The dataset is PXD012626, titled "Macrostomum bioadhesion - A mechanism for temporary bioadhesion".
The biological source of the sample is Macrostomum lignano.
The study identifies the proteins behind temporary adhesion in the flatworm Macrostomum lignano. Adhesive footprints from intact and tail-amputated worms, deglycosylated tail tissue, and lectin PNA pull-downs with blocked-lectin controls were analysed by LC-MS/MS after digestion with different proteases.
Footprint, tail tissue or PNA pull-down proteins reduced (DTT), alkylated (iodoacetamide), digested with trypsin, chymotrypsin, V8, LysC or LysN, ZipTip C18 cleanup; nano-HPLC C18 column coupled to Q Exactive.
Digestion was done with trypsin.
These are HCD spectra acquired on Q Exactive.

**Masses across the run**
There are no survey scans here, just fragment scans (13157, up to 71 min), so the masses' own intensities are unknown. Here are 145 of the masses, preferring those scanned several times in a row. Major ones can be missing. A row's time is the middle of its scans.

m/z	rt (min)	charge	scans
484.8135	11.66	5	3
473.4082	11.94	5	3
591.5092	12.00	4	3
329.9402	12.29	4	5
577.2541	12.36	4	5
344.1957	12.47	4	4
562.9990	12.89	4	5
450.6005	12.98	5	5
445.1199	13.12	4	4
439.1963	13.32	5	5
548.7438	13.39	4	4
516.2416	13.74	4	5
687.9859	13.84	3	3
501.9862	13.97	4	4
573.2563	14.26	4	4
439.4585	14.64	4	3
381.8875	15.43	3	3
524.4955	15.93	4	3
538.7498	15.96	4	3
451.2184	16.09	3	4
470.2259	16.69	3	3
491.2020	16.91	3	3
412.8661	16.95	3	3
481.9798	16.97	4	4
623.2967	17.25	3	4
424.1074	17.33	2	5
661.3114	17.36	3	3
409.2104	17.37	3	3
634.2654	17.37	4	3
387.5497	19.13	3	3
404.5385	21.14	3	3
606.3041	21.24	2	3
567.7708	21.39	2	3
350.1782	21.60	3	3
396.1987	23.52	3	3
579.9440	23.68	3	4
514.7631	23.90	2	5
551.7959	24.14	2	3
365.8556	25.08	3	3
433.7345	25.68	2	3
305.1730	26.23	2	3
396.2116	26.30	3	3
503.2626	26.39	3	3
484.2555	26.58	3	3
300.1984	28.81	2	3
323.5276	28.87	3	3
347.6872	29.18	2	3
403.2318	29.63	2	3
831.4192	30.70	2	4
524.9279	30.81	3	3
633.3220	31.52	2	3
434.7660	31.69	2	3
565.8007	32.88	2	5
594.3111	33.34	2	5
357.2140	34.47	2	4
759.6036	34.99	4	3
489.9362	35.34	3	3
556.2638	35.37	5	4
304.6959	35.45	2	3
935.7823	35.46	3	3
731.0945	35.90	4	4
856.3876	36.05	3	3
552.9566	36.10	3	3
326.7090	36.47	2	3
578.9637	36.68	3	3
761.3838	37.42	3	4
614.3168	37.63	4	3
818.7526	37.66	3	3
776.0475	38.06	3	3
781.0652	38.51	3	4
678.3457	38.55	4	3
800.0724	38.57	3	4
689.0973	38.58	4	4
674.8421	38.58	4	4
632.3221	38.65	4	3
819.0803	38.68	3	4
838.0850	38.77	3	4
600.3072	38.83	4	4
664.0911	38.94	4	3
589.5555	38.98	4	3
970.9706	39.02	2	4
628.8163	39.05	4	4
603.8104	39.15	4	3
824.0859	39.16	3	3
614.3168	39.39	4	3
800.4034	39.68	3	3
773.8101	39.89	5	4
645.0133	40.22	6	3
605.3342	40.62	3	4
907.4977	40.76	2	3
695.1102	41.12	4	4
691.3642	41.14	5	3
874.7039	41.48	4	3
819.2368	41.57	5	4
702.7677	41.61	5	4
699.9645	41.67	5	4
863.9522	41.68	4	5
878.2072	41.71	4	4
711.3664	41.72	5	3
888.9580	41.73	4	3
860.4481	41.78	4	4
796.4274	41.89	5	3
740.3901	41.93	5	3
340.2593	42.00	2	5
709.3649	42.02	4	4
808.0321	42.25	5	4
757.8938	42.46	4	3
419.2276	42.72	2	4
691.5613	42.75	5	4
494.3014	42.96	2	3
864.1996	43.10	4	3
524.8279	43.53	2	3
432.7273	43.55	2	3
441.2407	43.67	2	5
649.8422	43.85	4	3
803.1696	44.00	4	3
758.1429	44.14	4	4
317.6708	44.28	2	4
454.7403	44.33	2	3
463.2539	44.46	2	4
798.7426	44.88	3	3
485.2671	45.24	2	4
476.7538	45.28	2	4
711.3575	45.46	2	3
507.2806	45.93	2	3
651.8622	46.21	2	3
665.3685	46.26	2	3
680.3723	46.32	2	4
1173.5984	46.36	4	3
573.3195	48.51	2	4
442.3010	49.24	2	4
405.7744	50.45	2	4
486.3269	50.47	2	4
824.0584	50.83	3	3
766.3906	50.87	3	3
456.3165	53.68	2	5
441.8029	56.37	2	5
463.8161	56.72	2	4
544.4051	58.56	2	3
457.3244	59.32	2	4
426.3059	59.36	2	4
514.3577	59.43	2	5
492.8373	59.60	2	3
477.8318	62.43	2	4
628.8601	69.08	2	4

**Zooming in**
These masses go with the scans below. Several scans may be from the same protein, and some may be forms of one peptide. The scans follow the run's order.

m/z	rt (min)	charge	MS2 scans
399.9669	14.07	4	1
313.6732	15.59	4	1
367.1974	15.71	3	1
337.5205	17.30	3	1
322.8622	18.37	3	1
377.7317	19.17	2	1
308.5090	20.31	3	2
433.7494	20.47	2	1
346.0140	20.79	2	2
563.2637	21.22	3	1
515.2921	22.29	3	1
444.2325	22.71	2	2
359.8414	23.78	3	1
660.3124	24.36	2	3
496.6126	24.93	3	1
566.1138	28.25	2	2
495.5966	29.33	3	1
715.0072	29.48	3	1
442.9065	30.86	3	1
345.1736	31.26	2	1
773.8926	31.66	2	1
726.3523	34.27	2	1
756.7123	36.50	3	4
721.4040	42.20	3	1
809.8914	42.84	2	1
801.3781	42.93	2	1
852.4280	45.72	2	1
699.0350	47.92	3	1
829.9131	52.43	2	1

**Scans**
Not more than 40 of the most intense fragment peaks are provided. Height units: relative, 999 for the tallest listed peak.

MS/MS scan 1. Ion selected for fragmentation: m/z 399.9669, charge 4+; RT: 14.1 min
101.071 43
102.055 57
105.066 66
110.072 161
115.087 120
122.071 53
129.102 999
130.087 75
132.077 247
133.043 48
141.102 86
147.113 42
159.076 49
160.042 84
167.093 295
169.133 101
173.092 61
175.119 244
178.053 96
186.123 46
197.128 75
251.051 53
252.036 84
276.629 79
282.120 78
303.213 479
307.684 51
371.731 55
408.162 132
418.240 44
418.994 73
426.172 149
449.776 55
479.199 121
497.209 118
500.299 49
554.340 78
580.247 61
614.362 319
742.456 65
What it could be: {"H(+57.02)SGSATTGVKPVDKR": "50%", "(+57.02)-HSGSATTGVKPVDKR": "25%"}
Source protein: Hyaluronan/mRNA-binding protein domain-containing protein (BOX15_Mlig000508g3, A0A267FZQ0), if the peptide is right
What each peak is, assuming the first: {"imm H": 110.072, "internal-SA": 159.076, "a1+": 167.093, "internal-PV-CO": 169.133, "internal-AT": 173.092, "y1+": 175.119, "internal-PV": 197.128, "b2+": 282.120, "y2+": 303.213, "y5++": 307.684, "y6++": 371.731, "b4-H2O+": 408.162, "y3+": 418.240, "b4+": 426.172, "y8++": 449.776, "b5-H2O+": 479.199, "b5+": 497.209, "y9++": 500.299, "b6-H2O+": 580.247, "y5+": 614.362, "y6+": 742.456}

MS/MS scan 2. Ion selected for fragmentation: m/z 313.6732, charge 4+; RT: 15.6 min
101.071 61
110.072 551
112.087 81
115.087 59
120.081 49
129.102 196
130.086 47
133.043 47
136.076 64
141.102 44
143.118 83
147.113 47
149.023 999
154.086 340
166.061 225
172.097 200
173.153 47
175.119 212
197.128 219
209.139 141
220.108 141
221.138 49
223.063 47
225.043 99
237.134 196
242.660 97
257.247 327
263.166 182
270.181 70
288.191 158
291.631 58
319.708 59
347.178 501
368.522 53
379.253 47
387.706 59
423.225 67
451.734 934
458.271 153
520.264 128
What it could be: {"LVHGAC(+57.02)RPVSR": "99%"}
Source protein: Uncharacterized protein (BOX15_Mlig016097g2, A0A267E6R9)
What each peak is: {"imm H": 110.072, "imm R-NH3": 112.087, "imm C(cam)": 133.043, "y1+": 175.119, "y9+++": 347.178, "y6++": 387.706, "y7++": 423.225, "y8++": 451.734, "y4+": 458.271, "y9++": 520.264}

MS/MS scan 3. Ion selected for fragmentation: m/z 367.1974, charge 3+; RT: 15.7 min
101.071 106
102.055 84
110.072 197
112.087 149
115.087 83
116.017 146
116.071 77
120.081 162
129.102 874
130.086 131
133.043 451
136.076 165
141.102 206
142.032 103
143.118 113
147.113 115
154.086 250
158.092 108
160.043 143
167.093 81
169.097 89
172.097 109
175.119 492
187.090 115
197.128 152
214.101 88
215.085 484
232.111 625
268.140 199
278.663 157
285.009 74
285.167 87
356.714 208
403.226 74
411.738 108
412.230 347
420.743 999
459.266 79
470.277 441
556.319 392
What it could be: {"C(+57.02)VQRPGQVR": "99%"}
Source protein: SUEL-type lectin domain-containing protein (BOX15_Mlig034414g1, A0A267FPS5)
What each peak is: {"imm Q": 101.071, "imm R-NH3": 112.087, "a1+": 133.043, "y1-NH3+": 158.092, "y1+": 175.119, "a2+": 232.111, "y5++": 278.663, "internal-QR": 285.167, "y6++": 356.714, "y7-NH3++": 412.230, "y7++": 420.743, "y4+": 459.266, "y8++": 470.277, "y5+": 556.319}

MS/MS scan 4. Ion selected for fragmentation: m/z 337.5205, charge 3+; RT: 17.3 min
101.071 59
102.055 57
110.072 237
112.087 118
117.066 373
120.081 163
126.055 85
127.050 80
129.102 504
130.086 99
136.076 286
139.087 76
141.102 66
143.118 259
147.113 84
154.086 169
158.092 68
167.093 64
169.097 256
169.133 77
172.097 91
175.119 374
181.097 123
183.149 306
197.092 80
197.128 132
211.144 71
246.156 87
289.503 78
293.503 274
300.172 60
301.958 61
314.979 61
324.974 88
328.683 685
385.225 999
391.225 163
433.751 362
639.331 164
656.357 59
What it could be: unidentified

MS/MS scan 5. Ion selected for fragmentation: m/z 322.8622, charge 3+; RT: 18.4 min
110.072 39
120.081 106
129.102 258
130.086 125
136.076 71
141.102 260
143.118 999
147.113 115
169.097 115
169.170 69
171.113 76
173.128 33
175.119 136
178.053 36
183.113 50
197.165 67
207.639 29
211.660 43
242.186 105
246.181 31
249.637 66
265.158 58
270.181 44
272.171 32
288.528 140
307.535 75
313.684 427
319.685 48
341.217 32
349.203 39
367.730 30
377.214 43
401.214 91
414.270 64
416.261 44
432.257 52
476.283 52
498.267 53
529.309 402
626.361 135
What it could be: {"LRAPTSPPK": "90%"}
Source protein: Protein kinase domain-containing protein (A0A1I8IDW0)
What each peak is: {"y1-H2O+": 129.102, "y1-NH3+": 130.086, "y1+": 147.113, "y3++": 171.113, "b6++": 313.684, "y3+": 341.217, "b6+": 626.361}

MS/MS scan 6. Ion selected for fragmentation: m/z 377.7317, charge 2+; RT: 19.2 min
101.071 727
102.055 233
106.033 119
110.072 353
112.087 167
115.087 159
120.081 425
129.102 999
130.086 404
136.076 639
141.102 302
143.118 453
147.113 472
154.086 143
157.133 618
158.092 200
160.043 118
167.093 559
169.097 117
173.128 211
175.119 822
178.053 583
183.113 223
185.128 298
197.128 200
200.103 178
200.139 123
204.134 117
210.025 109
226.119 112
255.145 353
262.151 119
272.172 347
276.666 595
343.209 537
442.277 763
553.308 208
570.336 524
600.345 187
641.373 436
What it could be: {"LAQVAPR": "99%"}
Source protein: SUEL-type lectin domain-containing protein (BOX15_Mlig034414g1, A0A267FPS5)
What each peak is: {"imm Q": 101.071, "imm R-NH3": 112.087, "a2+": 157.133, "y1-NH3+": 158.092, "y1+": 175.119, "b2+": 185.128, "y2-NH3+": 255.145, "y2+": 272.172, "y3+": 343.209, "y4+": 442.277, "y5-NH3+": 553.308, "y5+": 570.336, "y6+": 641.373}

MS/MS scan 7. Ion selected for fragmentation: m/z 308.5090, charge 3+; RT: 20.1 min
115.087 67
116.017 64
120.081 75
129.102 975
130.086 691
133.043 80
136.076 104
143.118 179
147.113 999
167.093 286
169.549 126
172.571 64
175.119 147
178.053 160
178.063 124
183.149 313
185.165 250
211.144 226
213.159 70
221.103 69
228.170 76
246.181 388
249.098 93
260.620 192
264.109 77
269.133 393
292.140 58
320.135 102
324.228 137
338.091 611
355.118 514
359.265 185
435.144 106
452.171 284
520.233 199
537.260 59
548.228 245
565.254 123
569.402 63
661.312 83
What it could be: {"C(+57.02)H(+57.02)PILVK": "60%", "(+57.02)-C(+57.02)HPILVK": "30%"}
Source protein: Uncharacterized protein (BOX15_Mlig032370g3, A0A267GBY9)
What each peak is, assuming the first: {"y1-H2O+": 129.102, "y1-NH3+": 130.086, "a1+": 133.043, "y1+": 147.113, "b2++": 178.063, "y2-H2O+": 228.170, "y2+": 246.181, "internal-PIL": 324.228, "b2+": 355.118, "y3+": 359.265, "b3+": 452.171, "a4+": 537.260, "b4+": 565.254, "y5+": 569.402}

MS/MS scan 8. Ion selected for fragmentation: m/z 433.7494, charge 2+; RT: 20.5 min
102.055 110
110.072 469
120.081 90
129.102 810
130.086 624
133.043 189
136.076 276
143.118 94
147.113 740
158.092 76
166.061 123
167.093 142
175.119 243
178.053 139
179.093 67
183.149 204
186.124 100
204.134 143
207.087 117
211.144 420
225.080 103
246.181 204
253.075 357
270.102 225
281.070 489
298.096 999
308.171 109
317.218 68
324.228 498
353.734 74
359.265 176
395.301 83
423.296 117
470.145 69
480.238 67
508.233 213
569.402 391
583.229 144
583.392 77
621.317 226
What it could be: {"C(+57.02)HPILVK": "99%"}
Source protein: Uncharacterized protein (BOX15_Mlig032370g3, A0A267GBY9)
What each peak is: {"imm H": 110.072, "y1-H2O+": 129.102, "y1-NH3+": 130.086, "a1+": 133.043, "y1+": 147.113, "internal-PI-CO": 183.149, "internal-PI": 211.144, "y2+": 246.181, "a2+": 270.102, "b2+": 298.096, "internal-PIL": 324.228, "y6++": 353.734, "y3+": 359.265, "internal-PILV": 423.296, "a4+": 480.238, "b4+": 508.233, "y5+": 569.402, "b5+": 621.317}

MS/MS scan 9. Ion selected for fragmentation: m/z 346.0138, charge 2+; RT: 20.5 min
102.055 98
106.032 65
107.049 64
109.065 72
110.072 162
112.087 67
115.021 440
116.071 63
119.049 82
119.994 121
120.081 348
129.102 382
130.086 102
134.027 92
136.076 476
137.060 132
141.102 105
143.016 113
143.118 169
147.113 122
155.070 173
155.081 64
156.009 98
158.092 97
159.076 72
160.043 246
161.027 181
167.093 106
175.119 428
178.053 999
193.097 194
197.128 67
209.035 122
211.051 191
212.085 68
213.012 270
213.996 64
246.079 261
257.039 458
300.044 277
What it could be: no confident match

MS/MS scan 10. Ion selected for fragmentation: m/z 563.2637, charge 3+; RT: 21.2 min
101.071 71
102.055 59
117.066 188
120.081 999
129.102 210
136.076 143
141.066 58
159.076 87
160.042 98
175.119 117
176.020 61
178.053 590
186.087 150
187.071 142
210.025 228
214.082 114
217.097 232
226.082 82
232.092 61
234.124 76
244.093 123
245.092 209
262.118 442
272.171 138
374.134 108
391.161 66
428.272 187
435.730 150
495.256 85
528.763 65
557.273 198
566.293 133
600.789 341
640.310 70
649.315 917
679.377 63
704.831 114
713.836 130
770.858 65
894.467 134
What it could be: {"FNEPSGGEAGAQDRPR": "99%"}
Source protein: Hyaluronan/mRNA-binding protein domain-containing protein (BOX15_Mlig000508g3, A0A267FZQ0)
What each peak is: {"imm Q": 101.071, "imm E": 102.055, "imm F": 120.081, "internal-GE-CO": 159.076, "y1+": 175.119, "internal-GE": 187.071, "internal-NE-H2O": 226.082, "a2+": 234.124, "internal-NE": 244.093, "b2-NH3+": 245.092, "b2+": 262.118, "y2+": 272.171, "b3-NH3+": 374.134, "b3+": 391.161, "y3+": 428.272, "y8++": 435.730, "y10++": 528.763, "y11++": 557.273, "y12++": 600.789, "y13-H2O++": 640.310, "y13++": 649.315, "y14-H2O++": 704.831, "y14++": 713.836, "y15++": 770.858}

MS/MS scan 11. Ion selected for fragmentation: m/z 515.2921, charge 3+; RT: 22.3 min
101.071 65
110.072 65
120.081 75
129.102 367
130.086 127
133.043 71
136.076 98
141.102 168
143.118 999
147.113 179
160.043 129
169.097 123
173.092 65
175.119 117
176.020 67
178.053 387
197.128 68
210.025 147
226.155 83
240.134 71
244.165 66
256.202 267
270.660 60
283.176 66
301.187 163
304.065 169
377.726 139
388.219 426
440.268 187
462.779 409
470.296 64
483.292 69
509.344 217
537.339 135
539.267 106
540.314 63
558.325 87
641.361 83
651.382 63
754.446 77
What it could be: unidentified

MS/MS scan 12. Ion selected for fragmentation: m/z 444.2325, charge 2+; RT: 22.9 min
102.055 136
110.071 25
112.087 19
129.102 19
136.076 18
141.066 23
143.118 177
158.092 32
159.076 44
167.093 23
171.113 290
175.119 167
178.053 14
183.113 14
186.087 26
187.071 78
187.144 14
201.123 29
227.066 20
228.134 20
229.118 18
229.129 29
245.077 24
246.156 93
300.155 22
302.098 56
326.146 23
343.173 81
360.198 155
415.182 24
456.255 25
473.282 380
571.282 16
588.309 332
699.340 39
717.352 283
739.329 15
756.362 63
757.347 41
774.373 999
What it could be: {"LGEDLNAR": "99%"}
Source protein: Uncharacterized protein (BOX15_Mlig032370g3, A0A267GBY9)
What each peak is: {"imm E": 102.055, "imm R-NH3": 112.087, "a2+": 143.118, "y1-NH3+": 158.092, "internal-GE-CO": 159.076, "b2+": 171.113, "y1+": 175.119, "internal-NA": 186.087, "internal-GE": 187.071, "internal-DL-CO": 201.123, "internal-ED-H2O": 227.066, "internal-LN": 228.134, "internal-DL": 229.118, "y2-NH3+": 229.129, "internal-ED": 245.077, "y2+": 246.156, "b3+": 300.155, "internal-GED": 302.098, "y3-NH3+": 343.173, "y3+": 360.198, "b4+": 415.182, "y4-NH3+": 456.255, "y4+": 473.282, "y5-NH3+": 571.282, "y5+": 588.309, "y6-H2O+": 699.340, "y6+": 717.352, "y7-H2O+": 756.362, "y7-NH3+": 757.347, "y7+": 774.373}

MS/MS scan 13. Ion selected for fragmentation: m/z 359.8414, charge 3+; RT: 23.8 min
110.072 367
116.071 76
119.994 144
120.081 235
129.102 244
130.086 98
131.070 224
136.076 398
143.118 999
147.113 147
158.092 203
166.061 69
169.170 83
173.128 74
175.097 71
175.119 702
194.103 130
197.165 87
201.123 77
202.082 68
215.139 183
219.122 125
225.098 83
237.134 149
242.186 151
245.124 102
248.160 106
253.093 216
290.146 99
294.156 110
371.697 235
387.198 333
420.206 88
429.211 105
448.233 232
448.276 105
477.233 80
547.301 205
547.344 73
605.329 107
What it could be: {"VHGFYSPDR": "90%"}
Source protein: ATP synthase subunit f, mitochondrial (BOX15_Mlig013949g2, A0A267FE45)
What each peak is: {"imm H": 110.072, "imm F": 120.081, "imm Y": 136.076, "y1-NH3+": 158.092, "y1+": 175.119, "y3++": 194.103, "b2-H2O+": 219.122, "b2+": 237.134, "y2+": 290.146, "b3+": 294.156, "y3+": 387.198}

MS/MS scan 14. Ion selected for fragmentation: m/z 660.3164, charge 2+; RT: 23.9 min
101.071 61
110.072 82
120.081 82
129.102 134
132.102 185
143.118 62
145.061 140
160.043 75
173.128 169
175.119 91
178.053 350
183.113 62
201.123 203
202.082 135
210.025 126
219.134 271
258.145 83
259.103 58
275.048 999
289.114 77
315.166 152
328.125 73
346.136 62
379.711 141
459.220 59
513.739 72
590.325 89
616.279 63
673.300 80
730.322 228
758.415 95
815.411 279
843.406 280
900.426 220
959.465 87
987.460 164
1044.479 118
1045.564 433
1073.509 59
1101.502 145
What it could be: {"SSGRGGGGGGIGDSAK": "85%"}
Source protein: Uncharacterized protein (BOX15_Mlig009532g1, A0A267FEF6)
What each peak is: {"y1-H2O+": 129.102, "y2-NH3+": 201.123, "y5-H2O+": 459.220, "b8+": 616.279, "b9+": 673.300, "b10+": 730.322, "a11+": 815.411, "b11+": 843.406, "b12+": 900.426}

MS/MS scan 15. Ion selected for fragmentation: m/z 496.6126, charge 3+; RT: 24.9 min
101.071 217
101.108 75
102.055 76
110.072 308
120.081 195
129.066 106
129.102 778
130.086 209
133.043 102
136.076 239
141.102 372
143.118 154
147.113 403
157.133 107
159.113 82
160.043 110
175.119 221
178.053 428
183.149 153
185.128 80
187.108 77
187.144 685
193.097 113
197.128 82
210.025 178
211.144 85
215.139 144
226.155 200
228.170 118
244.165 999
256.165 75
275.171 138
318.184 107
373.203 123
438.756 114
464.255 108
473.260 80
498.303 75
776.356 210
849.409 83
What it could be: {"KPLPDH(+57.02)VTIADPK": "30%", "(+57.02)-KPLPDHVTIADPK": "5%"}
Source protein: 40S ribosomal protein S3 (BOX15_Mlig030908g4, A0A267H1J2), if the peptide is right
What each peak is, assuming the first: {"a1+": 101.108, "imm H": 110.072, "y1-H2O+": 129.102, "y1-NH3+": 130.086, "y1+": 147.113, "b2+": 226.155, "y2+": 244.165, "b6++": 373.203, "b8-H2O++": 464.255, "b8++": 473.260}

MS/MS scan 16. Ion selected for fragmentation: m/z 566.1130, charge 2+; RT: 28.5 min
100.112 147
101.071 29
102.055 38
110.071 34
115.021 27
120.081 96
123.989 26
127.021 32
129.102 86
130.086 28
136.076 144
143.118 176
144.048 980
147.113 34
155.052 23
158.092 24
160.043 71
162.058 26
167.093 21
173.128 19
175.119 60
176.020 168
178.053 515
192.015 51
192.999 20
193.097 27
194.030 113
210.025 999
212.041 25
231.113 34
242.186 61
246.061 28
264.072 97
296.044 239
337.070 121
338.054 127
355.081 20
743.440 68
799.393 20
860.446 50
What it could be: none found

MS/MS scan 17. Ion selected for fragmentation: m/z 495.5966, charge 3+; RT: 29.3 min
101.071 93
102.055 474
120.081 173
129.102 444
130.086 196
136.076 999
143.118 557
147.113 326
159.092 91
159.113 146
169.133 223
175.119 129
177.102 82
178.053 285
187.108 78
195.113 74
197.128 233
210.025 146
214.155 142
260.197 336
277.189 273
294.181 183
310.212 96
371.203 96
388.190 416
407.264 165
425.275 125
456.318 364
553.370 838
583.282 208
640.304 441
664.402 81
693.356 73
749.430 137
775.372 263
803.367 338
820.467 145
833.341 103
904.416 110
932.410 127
What it could be: {"VDRPDGYEPPVLK": "99%"}
Source protein: 40S ribosomal protein S3a (BOX15_Mlig032962g1, A0A267GAM0)
What each peak is: {"imm E": 102.055, "y1-H2O+": 129.102, "y1-NH3+": 130.086, "imm Y": 136.076, "y1+": 147.113, "internal-PV-CO": 169.133, "b3-H2O++": 177.102, "a2+": 187.108, "internal-PP": 195.113, "internal-PV": 197.128, "y2+": 260.197, "y5++": 277.189, "internal-PPV": 294.181, "internal-PVL": 310.212, "b3+": 371.203, "internal-PPVL": 407.264, "y4+": 456.318, "y5+": 553.370, "b5+": 583.282, "b6+": 640.304, "y6-H2O+": 664.402, "y12++": 693.356, "a7+": 775.372, "b7+": 803.367, "a8+": 904.416, "b8+": 932.410}

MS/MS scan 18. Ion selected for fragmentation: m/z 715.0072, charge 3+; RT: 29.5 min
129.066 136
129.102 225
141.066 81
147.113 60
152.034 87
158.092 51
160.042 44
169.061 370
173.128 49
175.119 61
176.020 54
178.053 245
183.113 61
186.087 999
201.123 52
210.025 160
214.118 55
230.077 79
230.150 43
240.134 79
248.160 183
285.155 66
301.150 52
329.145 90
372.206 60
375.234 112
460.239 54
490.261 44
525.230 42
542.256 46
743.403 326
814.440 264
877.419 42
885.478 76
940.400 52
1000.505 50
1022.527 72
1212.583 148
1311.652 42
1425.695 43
What it could be: no confident match

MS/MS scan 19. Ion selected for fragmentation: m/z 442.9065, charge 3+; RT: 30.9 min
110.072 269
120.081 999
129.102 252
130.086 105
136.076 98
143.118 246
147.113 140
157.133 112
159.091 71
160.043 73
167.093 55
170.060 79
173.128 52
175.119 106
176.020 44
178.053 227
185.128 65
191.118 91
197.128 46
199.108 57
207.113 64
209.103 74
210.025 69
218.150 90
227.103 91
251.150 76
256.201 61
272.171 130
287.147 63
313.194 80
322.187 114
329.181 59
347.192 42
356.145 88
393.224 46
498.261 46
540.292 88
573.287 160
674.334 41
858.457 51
What it could be: {"FALHAITPEEAK": "99%"}
Source protein: S4 RNA-binding domain-containing protein (A0A1I8J519)
What each peak is: {"imm H": 110.072, "imm F": 120.081, "y1-H2O+": 129.102, "y1-NH3+": 130.086, "y1+": 147.113, "internal-AL-CO": 157.133, "internal-AL": 185.128, "a2+": 191.118, "internal-TP": 199.108, "internal-HA": 209.103, "y2+": 218.150, "internal-PE": 227.103, "internal-LH": 251.150, "y5++": 287.147, "internal-ALH": 322.187, "y3-H2O+": 329.181, "y3+": 347.192, "internal-PEE": 356.145, "internal-ALHA": 393.224, "y9++": 498.261, "b5+": 540.292, "y5+": 573.287, "y6+": 674.334, "y8+": 858.457}

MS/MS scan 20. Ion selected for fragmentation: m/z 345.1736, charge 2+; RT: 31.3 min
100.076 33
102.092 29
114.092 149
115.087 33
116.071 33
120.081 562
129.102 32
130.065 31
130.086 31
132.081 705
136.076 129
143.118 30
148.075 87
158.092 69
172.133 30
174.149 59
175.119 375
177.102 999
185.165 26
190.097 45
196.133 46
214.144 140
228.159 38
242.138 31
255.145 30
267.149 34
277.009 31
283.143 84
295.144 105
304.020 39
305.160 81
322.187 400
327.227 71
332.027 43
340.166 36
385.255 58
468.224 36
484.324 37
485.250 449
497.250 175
What it could be: unassigned

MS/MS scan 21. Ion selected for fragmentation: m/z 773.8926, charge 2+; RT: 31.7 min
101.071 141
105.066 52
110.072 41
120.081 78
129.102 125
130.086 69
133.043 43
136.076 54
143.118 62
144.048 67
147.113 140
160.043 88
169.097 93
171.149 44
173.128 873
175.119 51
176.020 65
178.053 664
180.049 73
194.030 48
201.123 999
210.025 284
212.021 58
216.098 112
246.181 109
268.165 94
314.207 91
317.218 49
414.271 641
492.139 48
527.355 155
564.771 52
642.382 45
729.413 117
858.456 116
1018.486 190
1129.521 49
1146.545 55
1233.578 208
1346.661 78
What it could be: {"TVISQC(+57.02)ESDLPAVK": "99%"}
Source protein: Annexin (A0A1I8JGD2)
What each peak is: {"imm Q": 101.071, "y1-H2O+": 129.102, "y1-NH3+": 130.086, "imm C(cam)": 133.043, "y1+": 147.113, "internal-PA": 169.097, "a2+": 173.128, "b2+": 201.123, "internal-SQ": 216.098, "y2+": 246.181, "internal-PAV": 268.165, "b3+": 314.207, "y3+": 317.218, "y4+": 414.271, "internal-C(+57.02)ESD": 492.139, "y5+": 527.355, "y10-H2O++": 564.771, "y6+": 642.382, "y7+": 729.413, "y8+": 858.456, "y9+": 1018.486, "y10-NH3+": 1129.521, "y10+": 1146.545, "y11+": 1233.578, "y12+": 1346.661}

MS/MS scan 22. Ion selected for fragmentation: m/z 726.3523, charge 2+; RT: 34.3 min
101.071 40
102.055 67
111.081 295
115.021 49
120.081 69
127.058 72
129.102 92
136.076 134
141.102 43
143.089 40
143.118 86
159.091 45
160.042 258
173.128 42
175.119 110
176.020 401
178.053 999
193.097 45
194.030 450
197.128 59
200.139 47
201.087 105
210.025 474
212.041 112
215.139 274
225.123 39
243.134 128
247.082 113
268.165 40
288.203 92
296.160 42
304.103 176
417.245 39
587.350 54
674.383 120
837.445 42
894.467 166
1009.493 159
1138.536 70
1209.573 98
What it could be: {"ELAEDGYSGIELR": "99%"}
Source protein: 40S ribosomal protein S3 (BOX15_Mlig030908g4, A0A267H1J2)
What each peak is: {"a1+": 102.055, "imm Y": 136.076, "y1+": 175.119, "a2+": 215.139, "b2-H2O+": 225.123, "b2+": 243.134, "y2+": 288.203, "b3-H2O+": 296.160, "y3+": 417.245, "y5+": 587.350, "y6+": 674.383, "y7+": 837.445, "y8+": 894.467, "y9+": 1009.493, "y10+": 1138.536, "y11+": 1209.573}

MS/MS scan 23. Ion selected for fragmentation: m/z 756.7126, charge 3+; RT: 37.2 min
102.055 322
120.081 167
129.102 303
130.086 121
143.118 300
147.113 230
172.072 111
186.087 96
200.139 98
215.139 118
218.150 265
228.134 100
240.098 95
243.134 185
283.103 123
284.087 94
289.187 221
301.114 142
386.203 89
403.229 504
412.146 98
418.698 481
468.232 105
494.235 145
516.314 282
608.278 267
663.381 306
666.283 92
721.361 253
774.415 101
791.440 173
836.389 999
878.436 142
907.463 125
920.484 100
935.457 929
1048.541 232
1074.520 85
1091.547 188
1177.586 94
What it could be: unidentified

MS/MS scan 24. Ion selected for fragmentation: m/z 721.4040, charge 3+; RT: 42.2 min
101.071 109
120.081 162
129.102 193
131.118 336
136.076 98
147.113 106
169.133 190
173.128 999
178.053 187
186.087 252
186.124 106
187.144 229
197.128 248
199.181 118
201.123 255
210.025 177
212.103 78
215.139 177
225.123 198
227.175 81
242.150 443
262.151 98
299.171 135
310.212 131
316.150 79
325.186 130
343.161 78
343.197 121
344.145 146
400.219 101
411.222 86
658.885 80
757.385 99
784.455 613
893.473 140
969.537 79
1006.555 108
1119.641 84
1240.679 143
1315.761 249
What it could be: none found

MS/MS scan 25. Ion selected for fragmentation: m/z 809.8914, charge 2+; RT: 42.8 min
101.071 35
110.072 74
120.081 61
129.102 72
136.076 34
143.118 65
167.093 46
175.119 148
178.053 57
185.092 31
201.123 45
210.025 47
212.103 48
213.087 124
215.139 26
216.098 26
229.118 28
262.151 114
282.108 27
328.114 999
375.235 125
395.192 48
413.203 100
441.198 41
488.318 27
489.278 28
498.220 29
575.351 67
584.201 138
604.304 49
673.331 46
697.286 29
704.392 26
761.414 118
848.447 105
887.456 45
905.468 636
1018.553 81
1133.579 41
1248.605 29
What it could be: {"C(+57.02)LPDDIGSGESISIR": "99%"}
Source protein: Uncharacterized protein (BOX15_Mlig032370g3, A0A267GBY9)
What each peak is: {"y1+": 175.119, "internal-PDD": 328.114, "y3+": 375.235, "internal-LPDD": 441.198, "y4+": 488.318, "internal-PDDIG": 498.220, "y5+": 575.351, "y13++": 673.331, "y6+": 704.392, "y7+": 761.414, "y8+": 848.447, "y9-H2O+": 887.456, "y9+": 905.468, "y10+": 1018.553, "y11+": 1133.579, "y12+": 1248.605}

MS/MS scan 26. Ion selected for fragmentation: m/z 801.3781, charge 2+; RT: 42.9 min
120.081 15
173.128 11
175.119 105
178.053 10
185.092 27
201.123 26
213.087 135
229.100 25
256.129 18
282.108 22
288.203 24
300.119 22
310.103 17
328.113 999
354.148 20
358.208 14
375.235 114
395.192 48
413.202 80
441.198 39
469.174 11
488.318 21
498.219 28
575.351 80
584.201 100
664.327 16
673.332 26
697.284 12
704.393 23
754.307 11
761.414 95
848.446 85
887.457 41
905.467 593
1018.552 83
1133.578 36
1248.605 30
Relative to scan 25, this peptide measures about 17.03 Da lighter. Shared peaks include scan 25's y6+, y7+, y8+, y9+, y10+, y11+, y12+ and y13++.
What it could be: {"C(+39.99)LPDDIGSGESISIR": "75%"}
Source protein: Uncharacterized protein (BOX15_Mlig032370g3, A0A267GBY9), if the peptide is right
What each peak is: {"internal-SI-CO": 173.128, "y1+": 175.119, "internal-PD-CO": 185.092, "internal-SI": 201.123, "internal-PD": 213.087, "a2+": 229.100, "y2+": 288.203, "internal-PDD": 328.113, "b3+": 354.148, "y3-NH3+": 358.208, "y3+": 375.235, "internal-LPDD": 441.198, "b4+": 469.174, "y4+": 488.318, "internal-PDDIG": 498.219, "y5+": 575.351, "b5+": 584.201, "y13-H2O++": 664.327, "y13++": 673.332, "b6+": 697.284, "y6+": 704.393, "b7+": 754.307, "y7+": 761.414, "y8+": 848.446, "y9-H2O+": 887.457, "y9+": 905.467, "y10+": 1018.552, "y11+": 1133.578, "y12+": 1248.605}

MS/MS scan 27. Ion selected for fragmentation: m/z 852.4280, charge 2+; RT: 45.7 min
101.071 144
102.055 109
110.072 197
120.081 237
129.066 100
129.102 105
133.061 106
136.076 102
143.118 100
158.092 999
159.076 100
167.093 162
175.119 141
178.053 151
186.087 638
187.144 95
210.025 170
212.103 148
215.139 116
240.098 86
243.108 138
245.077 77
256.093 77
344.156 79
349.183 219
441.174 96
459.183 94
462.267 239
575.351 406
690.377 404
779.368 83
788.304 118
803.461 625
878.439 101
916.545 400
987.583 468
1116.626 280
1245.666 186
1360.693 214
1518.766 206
What it could be: {"(+57.02)-GAGTDEEAIIDILSSR": "70%"}
Source protein: Annexin (A0A1I8JGD2), if the peptide is right
What each peak is: {"internal-AG-CO": 101.071, "imm E": 102.055, "internal-AG": 129.066, "a2+": 158.092, "internal-GT": 159.076, "y1+": 175.119, "b2+": 186.087, "b3+": 243.108, "internal-DE": 245.077, "b4+": 344.156, "y3+": 349.183, "b5-H2O+": 441.174, "b5+": 459.183, "y4+": 462.267, "y5+": 575.351, "y6+": 690.377, "b8+": 788.304, "y7+": 803.461, "y8+": 916.545, "y9+": 987.583, "y10+": 1116.626, "y11+": 1245.666, "y12+": 1360.693, "y14+": 1518.766}

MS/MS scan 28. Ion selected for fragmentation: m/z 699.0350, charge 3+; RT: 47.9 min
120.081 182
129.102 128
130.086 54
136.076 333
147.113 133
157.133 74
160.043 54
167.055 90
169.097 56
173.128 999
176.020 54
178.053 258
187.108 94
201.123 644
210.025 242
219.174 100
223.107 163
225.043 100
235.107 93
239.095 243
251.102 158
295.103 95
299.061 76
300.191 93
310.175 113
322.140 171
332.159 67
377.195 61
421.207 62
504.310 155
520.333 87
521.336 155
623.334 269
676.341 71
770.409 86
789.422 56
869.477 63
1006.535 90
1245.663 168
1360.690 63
What it could be: {"SIVSYAIDPAAHVAELFYK picked at isotope +1": "99%"}
Source protein: Annexin (A0A1I8JGD2)
What each peak is: {"imm F": 120.081, "y1-H2O+": 129.102, "y1-NH3+": 130.086, "imm Y": 136.076, "y1+": 147.113, "internal-PA": 169.097, "a2+": 173.128, "internal-VS": 187.108, "b2+": 201.123, "internal-SY-CO": 223.107, "internal-YA": 235.107, "internal-SY": 251.102, "b3+": 300.191, "y2+": 310.175, "internal-SYA": 322.140, "y6-NH3++": 377.195, "internal-VSYA": 421.207, "y11++": 623.334, "y6+": 770.409, "y7+": 869.477, "y8+": 1006.535, "y11+": 1245.663, "y12+": 1360.690}

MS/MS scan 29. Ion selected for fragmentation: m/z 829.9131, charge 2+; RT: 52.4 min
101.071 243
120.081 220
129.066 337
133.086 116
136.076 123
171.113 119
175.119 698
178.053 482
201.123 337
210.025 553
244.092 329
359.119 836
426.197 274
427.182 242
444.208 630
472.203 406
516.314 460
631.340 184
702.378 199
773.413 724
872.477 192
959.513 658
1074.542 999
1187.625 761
What it could be: {"GADDIIDSVAADILDR": "99%"}
Source protein: Dynein axonemal heavy chain 7 (BOX15_Mlig029056g3, A0A267ES38)
What each peak is: {"a2+": 101.071, "b2+": 129.066, "internal-VA": 171.113, "y1+": 175.119, "b3+": 244.092, "b4+": 359.119, "a5+": 444.208, "b5+": 472.203, "y4+": 516.314, "y5+": 631.340, "y6+": 702.378, "y7+": 773.413, "y8+": 872.477, "y9+": 959.513, "y10+": 1074.542, "y11+": 1187.625}

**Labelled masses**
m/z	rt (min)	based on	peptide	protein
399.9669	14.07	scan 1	H(+57.02)SGSATTGVKPVDKR (only a guess)	Hyaluronan/mRNA-binding protein domain-containing protein (A0A267FZQ0), if the peptide is right
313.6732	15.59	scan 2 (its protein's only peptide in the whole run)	LVHGAC(+57.02)RPVSR	Uncharacterized protein (A0A267E6R9) (rests on one peptide)
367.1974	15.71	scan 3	C(+57.02)VQRPGQVR	SUEL-type lectin domain-containing protein (A0A267FPS5)
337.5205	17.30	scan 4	unknown	-
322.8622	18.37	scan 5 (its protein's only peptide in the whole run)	LRAPTSPPK	Protein kinase domain-containing protein (A0A1I8IDW0) (rests on one peptide)
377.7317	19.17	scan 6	LAQVAPR	SUEL-type lectin domain-containing protein (A0A267FPS5)
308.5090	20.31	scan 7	C(+57.02)H(+57.02)PILVK (site uncertain)	Uncharacterized protein (A0A267GBY9)
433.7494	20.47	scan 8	C(+57.02)HPILVK	Uncharacterized protein (A0A267GBY9)
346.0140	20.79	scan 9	unknown	-
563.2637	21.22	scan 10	FNEPSGGEAGAQDRPR	Hyaluronan/mRNA-binding protein domain-containing protein (A0A267FZQ0)
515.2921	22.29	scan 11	unknown	-
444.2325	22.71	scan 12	LGEDLNAR	Uncharacterized protein (A0A267GBY9)
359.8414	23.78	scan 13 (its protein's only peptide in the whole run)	VHGFYSPDR	ATP synthase subunit f, mitochondrial (A0A267FE45) (rests on one peptide)
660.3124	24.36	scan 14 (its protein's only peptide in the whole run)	SSGRGGGGGGIGDSAK	Uncharacterized protein (A0A267FEF6) (rests on one peptide)
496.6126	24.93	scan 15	KPLPDH(+57.02)VTIADPK (only a guess)	40S ribosomal protein S3 (A0A267H1J2), if the peptide is right
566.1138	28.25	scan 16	unknown	-
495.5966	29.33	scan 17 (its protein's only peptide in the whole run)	VDRPDGYEPPVLK	40S ribosomal protein S3a (A0A267GAM0) (rests on one peptide)
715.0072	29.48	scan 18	unknown	-
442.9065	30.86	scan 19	FALHAITPEEAK	S4 RNA-binding domain-containing protein (A0A1I8J519)
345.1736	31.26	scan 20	unknown	-
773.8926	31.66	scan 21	TVISQC(+57.02)ESDLPAVK	Annexin (A0A1I8JGD2)
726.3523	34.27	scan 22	ELAEDGYSGIELR	40S ribosomal protein S3 (A0A267H1J2)
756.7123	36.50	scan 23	unknown	-
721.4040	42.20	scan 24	unknown	-
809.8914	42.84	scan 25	C(+57.02)LPDDIGSGESISIR	Uncharacterized protein (A0A267GBY9)
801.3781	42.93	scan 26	C(+39.99)LPDDIGSGESISIR (uncertain)	Uncharacterized protein (A0A267GBY9), if the peptide is right
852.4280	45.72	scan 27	(+57.02)-GAGTDEEAIIDILSSR (uncertain)	Annexin (A0A1I8JGD2), if the peptide is right
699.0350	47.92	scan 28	SIVSYAIDPAAHVAELFYK picked at isotope +1	Annexin (A0A1I8JGD2)
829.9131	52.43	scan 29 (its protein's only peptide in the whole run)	GADDIIDSVAADILDR	Dynein axonemal heavy chain 7 (A0A267ES38) (rests on one peptide)

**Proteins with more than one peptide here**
- Scans 3 and 6: 2 peptides of SUEL-type lectin domain-containing protein (BOX15_Mlig034414g1, A0A267FPS5). These scans cover residues 299-307 and 3460-3466 of its 3494 residues.
- Scans 7, 8, 12 and 25: 3 peptides of Uncharacterized protein (BOX15_Mlig032370g3, A0A267GBY9). These scans cover residues 108-130 and 150-156 of its 215 residues. Scan 26 may belong here too.
- Scans 21 and 28: 2 peptides of Annexin (A0A1I8JGD2). These scans cover residues 234-252 and 267-280 of its 314 residues. Scan 27 may belong here too.